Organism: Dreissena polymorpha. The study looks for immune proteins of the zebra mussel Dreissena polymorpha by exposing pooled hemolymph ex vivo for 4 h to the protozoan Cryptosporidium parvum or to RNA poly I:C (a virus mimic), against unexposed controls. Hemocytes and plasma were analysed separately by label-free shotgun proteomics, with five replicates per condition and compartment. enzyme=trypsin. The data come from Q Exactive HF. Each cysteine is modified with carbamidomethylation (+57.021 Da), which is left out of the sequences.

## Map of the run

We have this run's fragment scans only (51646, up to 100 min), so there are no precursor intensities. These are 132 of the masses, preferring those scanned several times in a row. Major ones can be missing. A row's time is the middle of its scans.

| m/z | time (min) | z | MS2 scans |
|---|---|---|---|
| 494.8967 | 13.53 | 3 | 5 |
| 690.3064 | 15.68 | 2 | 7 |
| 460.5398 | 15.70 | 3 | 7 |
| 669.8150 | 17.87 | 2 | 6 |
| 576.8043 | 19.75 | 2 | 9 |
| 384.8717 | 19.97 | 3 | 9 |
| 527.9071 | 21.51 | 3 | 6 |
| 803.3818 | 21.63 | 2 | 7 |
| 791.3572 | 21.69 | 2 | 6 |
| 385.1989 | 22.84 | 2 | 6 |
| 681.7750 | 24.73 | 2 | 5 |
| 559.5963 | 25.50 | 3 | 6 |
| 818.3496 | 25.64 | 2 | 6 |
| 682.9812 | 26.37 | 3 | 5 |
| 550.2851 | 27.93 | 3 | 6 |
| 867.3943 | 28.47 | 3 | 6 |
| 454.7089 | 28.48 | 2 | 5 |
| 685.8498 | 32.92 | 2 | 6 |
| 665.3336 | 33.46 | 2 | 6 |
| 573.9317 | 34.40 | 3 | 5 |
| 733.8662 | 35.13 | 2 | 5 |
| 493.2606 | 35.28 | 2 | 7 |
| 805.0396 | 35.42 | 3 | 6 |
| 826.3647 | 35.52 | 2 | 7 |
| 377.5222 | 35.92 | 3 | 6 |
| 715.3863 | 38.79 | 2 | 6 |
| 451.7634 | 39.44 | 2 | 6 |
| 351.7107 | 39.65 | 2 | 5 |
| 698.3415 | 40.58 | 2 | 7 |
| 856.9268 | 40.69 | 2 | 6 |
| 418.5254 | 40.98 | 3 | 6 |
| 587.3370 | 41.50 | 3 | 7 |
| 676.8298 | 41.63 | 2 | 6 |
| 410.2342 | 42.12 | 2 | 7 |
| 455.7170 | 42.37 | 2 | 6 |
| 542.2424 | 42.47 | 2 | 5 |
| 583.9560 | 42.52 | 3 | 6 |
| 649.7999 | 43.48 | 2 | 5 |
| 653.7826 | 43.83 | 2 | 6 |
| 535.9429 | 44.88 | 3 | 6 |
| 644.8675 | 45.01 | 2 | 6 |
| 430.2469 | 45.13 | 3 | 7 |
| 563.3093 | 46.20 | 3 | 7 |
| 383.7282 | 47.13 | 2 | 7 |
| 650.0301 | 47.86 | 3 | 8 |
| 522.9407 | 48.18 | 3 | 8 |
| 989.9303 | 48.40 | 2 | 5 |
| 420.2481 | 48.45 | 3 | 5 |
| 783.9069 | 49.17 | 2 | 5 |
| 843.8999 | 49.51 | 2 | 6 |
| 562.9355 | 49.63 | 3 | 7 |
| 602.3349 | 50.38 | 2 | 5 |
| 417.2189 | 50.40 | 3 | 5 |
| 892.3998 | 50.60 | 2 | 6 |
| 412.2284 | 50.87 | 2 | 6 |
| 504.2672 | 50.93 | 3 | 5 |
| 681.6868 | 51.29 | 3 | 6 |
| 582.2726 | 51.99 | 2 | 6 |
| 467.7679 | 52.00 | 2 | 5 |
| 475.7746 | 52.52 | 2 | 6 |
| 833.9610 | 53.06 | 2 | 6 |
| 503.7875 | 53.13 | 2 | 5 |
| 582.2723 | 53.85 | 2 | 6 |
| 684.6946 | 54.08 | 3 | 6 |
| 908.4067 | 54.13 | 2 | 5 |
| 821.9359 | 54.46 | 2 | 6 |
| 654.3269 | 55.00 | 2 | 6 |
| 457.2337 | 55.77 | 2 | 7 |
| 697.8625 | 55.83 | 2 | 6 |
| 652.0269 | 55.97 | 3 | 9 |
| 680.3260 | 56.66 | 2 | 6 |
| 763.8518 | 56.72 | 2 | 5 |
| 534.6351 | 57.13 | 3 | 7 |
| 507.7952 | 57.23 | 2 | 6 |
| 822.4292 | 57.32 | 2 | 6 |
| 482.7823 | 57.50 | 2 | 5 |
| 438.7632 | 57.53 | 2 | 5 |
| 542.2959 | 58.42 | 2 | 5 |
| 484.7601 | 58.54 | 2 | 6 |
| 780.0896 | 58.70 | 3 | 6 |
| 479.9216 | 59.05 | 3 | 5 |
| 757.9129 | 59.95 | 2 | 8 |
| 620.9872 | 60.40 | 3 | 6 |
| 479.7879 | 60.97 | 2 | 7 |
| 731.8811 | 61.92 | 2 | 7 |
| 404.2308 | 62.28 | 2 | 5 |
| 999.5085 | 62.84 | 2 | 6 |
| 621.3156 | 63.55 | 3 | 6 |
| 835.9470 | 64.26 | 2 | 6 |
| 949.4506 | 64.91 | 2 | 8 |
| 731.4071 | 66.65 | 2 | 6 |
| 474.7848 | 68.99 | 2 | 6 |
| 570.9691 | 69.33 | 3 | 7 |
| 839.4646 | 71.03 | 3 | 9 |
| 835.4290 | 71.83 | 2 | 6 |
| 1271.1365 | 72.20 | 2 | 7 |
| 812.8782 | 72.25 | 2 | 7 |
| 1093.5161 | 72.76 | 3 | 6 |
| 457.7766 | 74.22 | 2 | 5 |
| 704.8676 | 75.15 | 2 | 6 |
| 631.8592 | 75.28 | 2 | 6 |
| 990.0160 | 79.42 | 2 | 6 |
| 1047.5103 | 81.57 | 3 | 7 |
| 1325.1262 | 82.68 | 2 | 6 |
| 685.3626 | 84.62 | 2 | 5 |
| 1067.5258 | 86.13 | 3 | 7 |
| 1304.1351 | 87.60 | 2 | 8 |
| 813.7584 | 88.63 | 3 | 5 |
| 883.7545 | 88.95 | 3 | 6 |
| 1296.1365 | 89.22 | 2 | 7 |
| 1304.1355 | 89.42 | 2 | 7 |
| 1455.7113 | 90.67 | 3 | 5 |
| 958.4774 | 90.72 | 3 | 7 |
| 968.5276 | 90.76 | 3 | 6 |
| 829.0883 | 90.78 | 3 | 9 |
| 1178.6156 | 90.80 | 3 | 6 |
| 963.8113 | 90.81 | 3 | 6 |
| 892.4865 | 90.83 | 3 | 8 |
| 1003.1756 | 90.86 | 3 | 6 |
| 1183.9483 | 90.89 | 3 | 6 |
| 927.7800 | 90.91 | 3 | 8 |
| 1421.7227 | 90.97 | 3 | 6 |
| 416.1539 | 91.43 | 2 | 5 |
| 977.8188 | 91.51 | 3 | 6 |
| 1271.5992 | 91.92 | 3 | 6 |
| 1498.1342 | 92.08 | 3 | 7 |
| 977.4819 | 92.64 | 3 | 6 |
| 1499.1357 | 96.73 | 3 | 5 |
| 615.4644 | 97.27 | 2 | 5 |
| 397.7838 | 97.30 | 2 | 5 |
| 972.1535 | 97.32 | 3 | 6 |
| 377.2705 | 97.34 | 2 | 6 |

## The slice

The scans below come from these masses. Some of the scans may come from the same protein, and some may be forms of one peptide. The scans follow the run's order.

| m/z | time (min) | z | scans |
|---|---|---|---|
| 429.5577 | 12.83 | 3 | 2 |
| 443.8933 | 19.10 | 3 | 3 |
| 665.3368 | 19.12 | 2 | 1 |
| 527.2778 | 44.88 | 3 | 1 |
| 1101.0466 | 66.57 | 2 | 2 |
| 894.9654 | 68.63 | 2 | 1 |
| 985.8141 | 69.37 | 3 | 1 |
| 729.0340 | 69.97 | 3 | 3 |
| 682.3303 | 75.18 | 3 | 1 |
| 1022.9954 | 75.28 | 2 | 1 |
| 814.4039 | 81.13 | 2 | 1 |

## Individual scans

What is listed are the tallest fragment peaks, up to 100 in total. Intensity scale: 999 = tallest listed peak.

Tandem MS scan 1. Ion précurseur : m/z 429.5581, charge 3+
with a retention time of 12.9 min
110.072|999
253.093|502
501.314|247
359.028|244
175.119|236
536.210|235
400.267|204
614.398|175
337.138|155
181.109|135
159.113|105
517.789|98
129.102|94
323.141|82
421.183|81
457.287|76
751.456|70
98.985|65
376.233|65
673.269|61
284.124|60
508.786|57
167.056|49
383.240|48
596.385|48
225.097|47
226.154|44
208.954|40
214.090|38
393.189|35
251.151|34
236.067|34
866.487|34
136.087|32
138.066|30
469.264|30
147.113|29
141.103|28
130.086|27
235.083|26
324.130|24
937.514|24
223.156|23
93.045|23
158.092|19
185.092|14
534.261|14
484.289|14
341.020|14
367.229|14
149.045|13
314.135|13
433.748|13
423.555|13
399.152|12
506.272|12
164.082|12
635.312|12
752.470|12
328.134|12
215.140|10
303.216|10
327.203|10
Putative IDs:
1. HDPADHLTPKR: confident
From: Reelin (DPMN_131701, A0A9D4FR46)
What each peak is: 175.12 y1, 303.22 y2, 400.27 y3, 501.31 y4, 614.40 y5, 751.46 y6, 376.23 y6 2+, 866.49 y7, 433.75 y7 2+, 937.51 y8, 469.26 y8 2+, 517.79 y9 2+, 253.09 b2, 421.18 b4, 536.21 b5, 673.27 b6, 337.14 b6 2+, 158.09 y1-NH3, 383.24 y3-NH3, 484.29 y4-NH3, 596.39 y5-H2O, 367.23 y6-H2O 2+, 508.79 y9-H2O 2+, 235.08 b2-H2O, 328.13 b6-H2O 2+, 225.10 a2, 393.19 a4, 423.56 precursor-H2O 3+, 215.14 LT internal, 223.16 HL-CO internal, 226.15 PK internal, 251.15 HL internal, 284.12 DPA internal, 324.13 ADH internal, 327.20 TPK internal, 399.15 DPAD internal, 635.31 PADHLT internal, 110.07 immonium H

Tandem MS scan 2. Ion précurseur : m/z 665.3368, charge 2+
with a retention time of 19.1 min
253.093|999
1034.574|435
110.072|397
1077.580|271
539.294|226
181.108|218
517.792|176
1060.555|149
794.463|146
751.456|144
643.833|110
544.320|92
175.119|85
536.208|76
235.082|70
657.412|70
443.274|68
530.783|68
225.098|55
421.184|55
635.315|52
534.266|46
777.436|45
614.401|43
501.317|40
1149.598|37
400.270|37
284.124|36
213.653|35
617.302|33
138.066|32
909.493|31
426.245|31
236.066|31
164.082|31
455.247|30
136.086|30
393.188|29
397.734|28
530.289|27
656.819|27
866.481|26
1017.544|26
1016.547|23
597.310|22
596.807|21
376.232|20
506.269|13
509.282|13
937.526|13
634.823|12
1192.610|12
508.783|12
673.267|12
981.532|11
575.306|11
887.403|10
Relative to scan 1, the neutral mass is about 43.01 Da heavier. The peaks in common include scan 1's b2, b4, b5, b6 and y1. Shifted by that mass, divided by the ion's charge: that scan's y3 to 443.27, y4 to 544.32, y5 to 657.41, y6 to 794.46, y6 2+ to 397.73.
Putative IDs:
1. HDPADHLTPK[Carbamyl]R: probable
From: Reelin (DPMN_131701, A0A9D4FR46)
What each peak is: 175.12 y1, 443.27 y3, 544.32 y4, 657.41 y5, 794.46 y6, 397.73 y6 2+, 909.49 y7, 455.25 y7 2+, 1077.58 y9, 539.29 y9 2+, 1192.61 y10, 596.81 y10 2+, 253.09 b2, 421.18 b4, 536.21 b5, 673.27 b6, 887.40 b8, 426.25 y3-NH3, 777.44 y6-NH3, 1060.56 y9-NH3, 530.29 y9-H2O 2+, 530.78 y9-NH3 2+, 235.08 b2-H2O, 225.10 a2, 393.19 a4, 656.82 precursor-NH3 2+, 284.12 DPA internal, 534.27 PADHL internal, 635.32 PADHLT internal, 110.07 immonium H, 597.31 y10 2+ iso1

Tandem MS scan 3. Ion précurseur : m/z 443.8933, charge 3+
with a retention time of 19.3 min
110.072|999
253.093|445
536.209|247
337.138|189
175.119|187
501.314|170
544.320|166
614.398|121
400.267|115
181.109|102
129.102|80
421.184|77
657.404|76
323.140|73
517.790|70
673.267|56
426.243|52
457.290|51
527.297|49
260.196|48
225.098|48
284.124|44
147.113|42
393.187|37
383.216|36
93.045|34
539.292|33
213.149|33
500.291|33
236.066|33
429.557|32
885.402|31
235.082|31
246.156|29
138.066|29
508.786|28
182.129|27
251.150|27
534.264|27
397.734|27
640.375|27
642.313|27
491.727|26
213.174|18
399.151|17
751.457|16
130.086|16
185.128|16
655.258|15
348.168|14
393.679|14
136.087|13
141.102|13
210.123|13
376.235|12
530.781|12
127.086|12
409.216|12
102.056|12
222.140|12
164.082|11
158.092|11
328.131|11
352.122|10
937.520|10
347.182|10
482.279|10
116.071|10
Same neutral mass as scan 2, in a different charge state and at about the same time. The peaks in common include scan 2's b4, b5, b6, y1, y4, y5, y6 2+ and y9 2+.
Putative IDs:
1. HDPADHLTPK[Carbamyl]R: probable
From: Reelin (DPMN_131701, A0A9D4FR46)
What each peak is: 175.12 y1, 222.14 y3 2+, 544.32 y4, 657.40 y5, 397.73 y6 2+, 539.29 y9 2+, 253.09 b2, 421.18 b4, 536.21 b5, 673.27 b6, 337.14 b6 2+, 393.68 b7 2+, 158.09 y1-NH3, 426.24 y3-NH3, 527.30 y4-NH3, 640.38 y5-NH3, 530.78 y9-NH3 2+, 235.08 b2-H2O, 655.26 b6-H2O, 328.13 b6-H2O 2+, 225.10 a2, 393.19 a4, 251.15 HL internal, 284.12 DPA internal, 399.15 DPAD internal, 534.26 PADHL internal, 110.07 immonium H

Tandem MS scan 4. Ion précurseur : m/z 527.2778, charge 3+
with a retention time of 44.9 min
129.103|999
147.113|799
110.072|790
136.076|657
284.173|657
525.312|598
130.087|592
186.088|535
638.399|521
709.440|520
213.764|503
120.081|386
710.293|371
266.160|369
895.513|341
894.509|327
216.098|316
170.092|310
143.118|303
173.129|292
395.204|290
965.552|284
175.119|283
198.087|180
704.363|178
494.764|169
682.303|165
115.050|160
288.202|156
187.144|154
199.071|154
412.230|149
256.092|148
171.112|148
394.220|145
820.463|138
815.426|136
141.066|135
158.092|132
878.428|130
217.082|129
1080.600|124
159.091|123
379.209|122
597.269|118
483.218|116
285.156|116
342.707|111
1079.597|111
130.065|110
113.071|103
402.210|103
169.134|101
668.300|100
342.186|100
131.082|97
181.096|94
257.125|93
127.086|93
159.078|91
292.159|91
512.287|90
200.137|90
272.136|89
Putative IDs:
1. GGTDGINAGQALLQHK: confident
From: Vacuolar proton pump subunit B (DPMN_165853, A0A9D4EXM6)
What each peak is: 147.11 y1, 284.17 y2, 412.23 y3, 525.31 y4, 638.40 y5, 709.44 y6, 894.51 y8, 965.55 y9, 1079.60 y10, 115.05 b2, 216.10 b3, 129.10 y1-H2O, 130.09 y1-NH3, 266.16 y2-H2O, 394.22 y3-H2O, 395.20 y3-NH3, 820.46 y7-NH3, 198.09 b3-H2O, 483.22 b6-H2O, 597.27 b7-H2O, 668.30 b8-H2O, 131.08 GT-CO internal, 141.07 GT-H2O internal, 143.12 GI-CO internal, 158.09 NA-CO internal, 159.08 GT internal, 171.11 GI internal, 186.09 NA internal, 199.07 TD-H2O internal, 217.08 TD internal, 257.13 AGQ internal, 285.16 GIN internal, 379.21 LQH internal, 110.07 immonium H, 895.51 y8 iso1, 1080.60 y10 iso1

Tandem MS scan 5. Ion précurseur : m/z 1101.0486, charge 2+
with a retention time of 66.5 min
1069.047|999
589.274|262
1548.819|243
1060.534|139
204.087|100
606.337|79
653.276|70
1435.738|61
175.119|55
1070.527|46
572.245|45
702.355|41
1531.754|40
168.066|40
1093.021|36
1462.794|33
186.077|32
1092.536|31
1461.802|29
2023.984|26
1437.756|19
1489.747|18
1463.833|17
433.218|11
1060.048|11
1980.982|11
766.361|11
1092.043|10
Putative IDs:
1. RM[Oxidation]AYDLPYQAQLEGVQFR: possible
From: Reelin (DPMN_131701, A0A9D4FR46), if the peptide is right
What each peak is: 175.12 y1, 606.34 y5, 1435.74 y12, 1548.82 y13, 653.28 b5, 766.36 b6, 433.22 y3-NH3, 1980.98 y17-CH4SO, 589.27 b5-CH4SO, 702.36 b6-CH4SO, 1531.75 b13-CH4SO, 1069.05 precursor-CH4SO 2+, 1092.04 precursor-H2O 2+, 1092.54 precursor-NH3 2+

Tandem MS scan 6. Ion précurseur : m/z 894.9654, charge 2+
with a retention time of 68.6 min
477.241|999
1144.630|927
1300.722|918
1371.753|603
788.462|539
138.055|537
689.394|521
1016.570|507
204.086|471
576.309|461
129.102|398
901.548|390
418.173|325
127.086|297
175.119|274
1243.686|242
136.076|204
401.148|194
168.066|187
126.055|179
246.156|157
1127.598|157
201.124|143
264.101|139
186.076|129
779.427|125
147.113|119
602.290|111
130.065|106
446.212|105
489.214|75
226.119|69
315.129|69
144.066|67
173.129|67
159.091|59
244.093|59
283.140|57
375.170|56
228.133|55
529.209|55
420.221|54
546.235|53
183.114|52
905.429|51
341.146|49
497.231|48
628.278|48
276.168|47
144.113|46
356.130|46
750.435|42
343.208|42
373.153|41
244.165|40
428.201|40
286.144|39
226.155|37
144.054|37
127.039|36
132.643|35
Putative IDs:
1. MDK[Carbamyl]AGVQDIVLVGGSTR: probable
From: Heat shock protein 70 (DPMN_076441, A0A9D3YM93)
What each peak is: 175.12 y1, 276.17 y2, 420.22 y4, 477.24 y5, 576.31 y6, 689.39 y7, 788.46 y8, 901.55 y9, 1016.57 y10, 1144.63 y11, 1243.69 y12, 1300.72 y13, 1371.75 y14, 418.17 b3, 489.21 b4, 546.24 b5, 1127.60 y11-NH3, 401.15 b3-NH3, 529.21 b5-NH3, 628.28 b6-NH3, 228.13 VQ internal, 244.09 QD internal

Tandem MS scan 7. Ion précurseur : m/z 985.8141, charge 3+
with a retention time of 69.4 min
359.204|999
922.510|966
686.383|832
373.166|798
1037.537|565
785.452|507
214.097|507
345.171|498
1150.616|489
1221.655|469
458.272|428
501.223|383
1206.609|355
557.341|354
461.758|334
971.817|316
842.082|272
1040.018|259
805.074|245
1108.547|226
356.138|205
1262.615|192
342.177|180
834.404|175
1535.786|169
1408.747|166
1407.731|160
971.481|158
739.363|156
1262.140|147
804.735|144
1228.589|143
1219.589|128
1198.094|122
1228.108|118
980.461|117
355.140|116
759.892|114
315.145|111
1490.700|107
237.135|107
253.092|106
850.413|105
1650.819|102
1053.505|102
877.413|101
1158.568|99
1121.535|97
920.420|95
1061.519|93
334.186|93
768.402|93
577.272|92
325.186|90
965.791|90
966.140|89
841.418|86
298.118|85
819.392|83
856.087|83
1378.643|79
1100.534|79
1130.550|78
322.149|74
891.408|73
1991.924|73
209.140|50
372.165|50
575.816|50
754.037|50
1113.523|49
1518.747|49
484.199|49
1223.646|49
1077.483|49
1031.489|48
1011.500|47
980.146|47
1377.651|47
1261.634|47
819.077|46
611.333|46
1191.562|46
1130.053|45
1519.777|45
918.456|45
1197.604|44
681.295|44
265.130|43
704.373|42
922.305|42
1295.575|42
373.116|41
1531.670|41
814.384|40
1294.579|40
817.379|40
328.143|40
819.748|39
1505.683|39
Putative IDs: no reliable match

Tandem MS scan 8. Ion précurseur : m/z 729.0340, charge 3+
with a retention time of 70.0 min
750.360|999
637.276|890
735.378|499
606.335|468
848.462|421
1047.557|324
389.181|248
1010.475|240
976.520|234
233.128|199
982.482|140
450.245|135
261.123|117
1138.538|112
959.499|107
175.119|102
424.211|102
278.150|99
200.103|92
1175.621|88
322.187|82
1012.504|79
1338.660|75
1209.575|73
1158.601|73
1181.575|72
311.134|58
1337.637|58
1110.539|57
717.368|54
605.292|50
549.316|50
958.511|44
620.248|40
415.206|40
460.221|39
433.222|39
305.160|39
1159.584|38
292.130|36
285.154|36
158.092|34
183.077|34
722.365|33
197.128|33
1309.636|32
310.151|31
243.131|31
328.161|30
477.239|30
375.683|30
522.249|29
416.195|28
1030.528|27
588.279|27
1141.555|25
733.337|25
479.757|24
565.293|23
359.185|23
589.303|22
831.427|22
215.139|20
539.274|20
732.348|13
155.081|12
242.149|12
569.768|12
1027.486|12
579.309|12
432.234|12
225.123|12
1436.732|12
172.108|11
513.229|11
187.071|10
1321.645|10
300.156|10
Putative IDs:
1. RMAYDLPYQAQLEGVQFR: confident
From: Reelin (DPMN_131701, A0A9D4FR46)
What each peak is: 175.12 y1, 322.19 y2, 450.25 y3, 549.32 y4, 606.34 y5, 735.38 y6, 848.46 y7, 976.52 y8, 1047.56 y9, 1175.62 y10, 359.19 b3, 522.25 b4, 637.28 b5, 750.36 b6, 375.68 b6 2+, 424.21 b7 2+, 1010.48 b8, 1138.54 b9, 569.77 b9 2+, 1209.58 b10, 605.29 b10 2+, 1337.64 b11, 158.09 y1-NH3, 305.16 y2-NH3, 432.23 y3-H2O, 433.22 y3-NH3, 589.30 y5-NH3, 717.37 y6-H2O, 831.43 y7-NH3, 958.51 y8-H2O, 959.50 y8-NH3, 479.76 y8-H2O 2+, 1030.53 y9-NH3, 579.31 y10-H2O 2+, 1321.65 y11-NH3, 620.25 b5-NH3, 732.35 b6-H2O, 733.34 b6-NH3, 415.21 b7-H2O 2+, 722.37 a6, 982.48 a8, 1110.54 a9, 1181.58 a10, 1309.64 a11, 172.11 QA-CO internal, 187.07 EG internal, 200.10 QA internal, 215.14 LE-CO internal, 225.12 LE-H2O internal, 233.13 PY-CO internal, 242.15 QL internal, 243.13 LE internal, 261.12 PY internal, 285.15 GVQ internal, 292.13 YQ internal, 300.16 LEG internal, 328.16 QAQ internal, 389.18 PYQ internal, 460.22 PYQA internal, 588.28 PYQAQ internal

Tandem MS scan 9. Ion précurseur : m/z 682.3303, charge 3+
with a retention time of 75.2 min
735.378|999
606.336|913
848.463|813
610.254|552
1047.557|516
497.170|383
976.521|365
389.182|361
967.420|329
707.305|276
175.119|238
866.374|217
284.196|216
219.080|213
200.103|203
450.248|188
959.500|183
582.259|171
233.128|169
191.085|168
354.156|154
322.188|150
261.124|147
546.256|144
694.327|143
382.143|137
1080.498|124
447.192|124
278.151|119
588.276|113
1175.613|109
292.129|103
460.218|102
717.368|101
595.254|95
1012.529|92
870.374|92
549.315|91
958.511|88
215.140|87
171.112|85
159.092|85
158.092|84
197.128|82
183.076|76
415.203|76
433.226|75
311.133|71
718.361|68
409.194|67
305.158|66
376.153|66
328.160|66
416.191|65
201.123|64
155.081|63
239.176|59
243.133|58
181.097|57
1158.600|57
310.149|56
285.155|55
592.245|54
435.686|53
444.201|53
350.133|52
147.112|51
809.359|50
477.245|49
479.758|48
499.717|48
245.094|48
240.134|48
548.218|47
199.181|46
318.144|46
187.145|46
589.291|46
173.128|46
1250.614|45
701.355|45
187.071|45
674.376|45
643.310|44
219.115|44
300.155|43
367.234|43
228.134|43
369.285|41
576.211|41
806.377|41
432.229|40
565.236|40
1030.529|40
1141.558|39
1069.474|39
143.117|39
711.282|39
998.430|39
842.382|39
Compared with scan 8, this peptide measures about 140.11 Da lighter. Recurring here: that scan's y3, y4, y5, y6, y7, y8, y9 and y10. Moved by the same mass: scan 8's b3 to 219.08 (b2 here), b4 to 382.14 (b3 here), b5 to 497.17 (b4 here), b6 to 610.25 (b5 here), b8 to 870.37 (b7 here).
Putative IDs:
1. M[Oxidation]AYDLPYQAQLEGVQFR: confident
From: Reelin (DPMN_131701, A0A9D4FR46)
What each peak is: 175.12 y1, 322.19 y2, 450.25 y3, 549.32 y4, 606.34 y5, 735.38 y6, 848.46 y7, 976.52 y8, 1047.56 y9, 1175.61 y10, 219.08 b2, 382.14 b3, 497.17 b4, 610.25 b5, 707.31 b6, 870.37 b7, 998.43 b8, 1069.47 b9, 158.09 y1-NH3, 305.16 y2-NH3, 717.37 y6-H2O, 958.51 y8-H2O, 959.50 y8-NH3, 479.76 y8-H2O 2+, 1030.53 y9-NH3, 1158.60 y10-NH3, 155.08 b2-CH4SO, 318.14 b3-CH4SO, 546.26 b5-CH4SO, 592.25 b5-H2O, 643.31 b6-CH4SO, 806.38 b7-CH4SO, 191.09 a2, 582.26 a5, 187.07 EG internal, 200.10 QA internal, 215.14 LE-CO internal, 228.13 VQ internal, 233.13 PY-CO internal, 243.13 LE internal, 261.12 PY internal, 285.16 GVQ internal, 292.13 YQ internal, 300.16 LEG internal, 328.16 QAQ internal, 350.13 AYD internal, 389.18 PYQ internal, 460.22 PYQA internal, 588.28 PYQAQ internal

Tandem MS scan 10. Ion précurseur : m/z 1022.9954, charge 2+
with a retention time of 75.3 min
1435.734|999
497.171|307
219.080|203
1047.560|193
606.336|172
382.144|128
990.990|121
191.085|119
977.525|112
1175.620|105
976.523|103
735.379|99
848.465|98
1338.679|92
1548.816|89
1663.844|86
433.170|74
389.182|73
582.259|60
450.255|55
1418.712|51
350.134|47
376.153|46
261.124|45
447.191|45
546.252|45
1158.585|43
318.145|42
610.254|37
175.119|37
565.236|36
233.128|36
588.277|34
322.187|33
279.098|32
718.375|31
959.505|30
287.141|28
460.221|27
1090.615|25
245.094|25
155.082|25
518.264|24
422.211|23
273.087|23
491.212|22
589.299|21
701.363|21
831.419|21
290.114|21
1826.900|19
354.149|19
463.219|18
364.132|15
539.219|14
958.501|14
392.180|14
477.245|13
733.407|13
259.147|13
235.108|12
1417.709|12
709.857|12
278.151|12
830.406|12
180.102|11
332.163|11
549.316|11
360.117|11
The same neutral mass as scan 9, at another charge and at about the same time. The peaks in common include scan 9's y2, y4, y5, y6, y7, y8, y9 and y10.
Putative IDs:
1. M[Oxidation]AYDLPYQAQLEGVQFR: confident
From: Reelin (DPMN_131701, A0A9D4FR46)
What each peak is: 175.12 y1, 322.19 y2, 549.32 y4, 606.34 y5, 735.38 y6, 848.47 y7, 976.52 y8, 1047.56 y9, 1175.62 y10, 1338.68 y11, 1435.73 y12, 718.38 y12 2+, 1548.82 y13, 1663.84 y14, 1826.90 y15, 219.08 b2, 382.14 b3, 497.17 b4, 610.25 b5, 1158.59 y10-NH3, 1418.71 y12-NH3, 709.86 y12-NH3 2+, 155.08 b2-CH4SO, 318.15 b3-CH4SO, 364.13 b3-H2O, 433.17 b4-CH4SO, 191.09 a2, 354.15 a3, 582.26 a5, 990.99 precursor-CH4SO 2+, 233.13 PY-CO internal, 235.11 AY internal, 261.12 PY internal, 279.10 YD internal, 350.13 AYD internal, 389.18 PYQ internal, 392.18 YDL internal, 460.22 PYQA internal, 463.22 AYDL internal, 588.28 PYQAQ internal, 701.36 PYQAQL internal, 977.53 y8 iso1

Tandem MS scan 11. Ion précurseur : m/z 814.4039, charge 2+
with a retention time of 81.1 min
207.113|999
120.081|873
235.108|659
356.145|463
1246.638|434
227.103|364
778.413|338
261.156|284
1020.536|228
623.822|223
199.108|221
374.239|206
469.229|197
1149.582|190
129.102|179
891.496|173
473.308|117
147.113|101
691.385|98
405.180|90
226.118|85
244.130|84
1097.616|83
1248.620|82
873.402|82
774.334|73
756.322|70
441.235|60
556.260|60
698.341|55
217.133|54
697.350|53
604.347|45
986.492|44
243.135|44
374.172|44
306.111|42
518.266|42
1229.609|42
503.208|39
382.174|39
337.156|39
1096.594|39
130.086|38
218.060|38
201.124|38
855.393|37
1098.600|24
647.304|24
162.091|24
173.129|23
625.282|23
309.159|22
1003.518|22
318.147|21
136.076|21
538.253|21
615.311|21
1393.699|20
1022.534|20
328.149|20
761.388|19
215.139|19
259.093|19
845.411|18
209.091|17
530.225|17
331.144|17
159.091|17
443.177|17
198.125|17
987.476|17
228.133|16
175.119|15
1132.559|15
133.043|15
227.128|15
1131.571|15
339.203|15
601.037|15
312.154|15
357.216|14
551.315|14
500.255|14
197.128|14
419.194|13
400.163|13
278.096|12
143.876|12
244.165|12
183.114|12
Putative IDs:
1. SFFPEEISSMVLNK: confident
From: Heat shock protein 70 (DPMN_076441, A0A9D3YM93)
What each peak is: 147.11 y1, 261.16 y2, 374.24 y3, 473.31 y4, 604.35 y5, 691.39 y6, 778.41 y7, 891.50 y8, 1020.54 y9, 1149.58 y10, 1246.64 y11, 623.82 y11 2+, 1393.70 y12, 697.35 y12 2+, 235.11 b2, 382.17 b3, 129.10 y1-H2O, 130.09 y1-NH3, 244.13 y2-NH3, 357.22 y3-NH3, 761.39 y7-NH3, 1003.52 y9-NH3, 1131.57 y10-H2O, 1132.56 y10-NH3, 1229.61 y11-NH3, 615.31 y11-NH3 2+, 207.11 a2, 173.13 IS-CO internal, 183.11 IS-H2O internal, 199.11 PE-CO internal, 201.12 IS internal, 209.09 PE-H2O internal, 215.14 EI-CO internal, 227.10 PE internal, 228.13 LN internal, 243.14 EI internal, 259.09 EE internal, 306.11 SSM internal, 318.15 SMV internal, 356.15 PEE internal, 374.17 FPE internal, 405.18 SSMV internal, 419.19 ISSM internal, 469.23 PEEI internal, 556.26 PEEIS internal, 120.08 immonium F

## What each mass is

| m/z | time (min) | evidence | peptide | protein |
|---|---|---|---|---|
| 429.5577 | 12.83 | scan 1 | HDPADHLTPKR | Reelin (A0A9D4FR46) |
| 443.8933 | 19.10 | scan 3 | HDPADHLTPK[Carbamyl]R | Reelin (A0A9D4FR46) |
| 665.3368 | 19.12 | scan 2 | HDPADHLTPK[Carbamyl]R | Reelin (A0A9D4FR46) |
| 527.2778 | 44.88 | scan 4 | GGTDGINAGQALLQHK | Vacuolar proton pump subunit B (A0A9D4EXM6) |
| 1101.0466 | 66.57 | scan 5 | RM[Oxidation]AYDLPYQAQLEGVQFR (uncertain) | Reelin (A0A9D4FR46), if the peptide is right |
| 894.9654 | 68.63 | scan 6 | MDK[Carbamyl]AGVQDIVLVGGSTR | Heat shock protein 70 (A0A9D3YM93) |
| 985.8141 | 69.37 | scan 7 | no label | - |
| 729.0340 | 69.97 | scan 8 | RMAYDLPYQAQLEGVQFR | Reelin (A0A9D4FR46) |
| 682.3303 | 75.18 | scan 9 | M[Oxidation]AYDLPYQAQLEGVQFR | Reelin (A0A9D4FR46) |
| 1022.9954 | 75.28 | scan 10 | M[Oxidation]AYDLPYQAQLEGVQFR | Reelin (A0A9D4FR46) |
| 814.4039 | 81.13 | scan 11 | SFFPEEISSMVLNK | Heat shock protein 70 (A0A9D3YM93) |

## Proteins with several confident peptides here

- Scans 1, 2, 3, 8, 9 and 10: 3 peptides of Reelin (DPMN_131701, A0A9D4FR46). These scans cover residues 2204-2231 of its 2271 residues. Scan 5 may belong here too.
- Scans 6 and 11: 2 peptides of Heat shock protein 70 (DPMN_076441, A0A9D3YM93). These scans cover residues 113-126 and 326-342 of its 445 residues.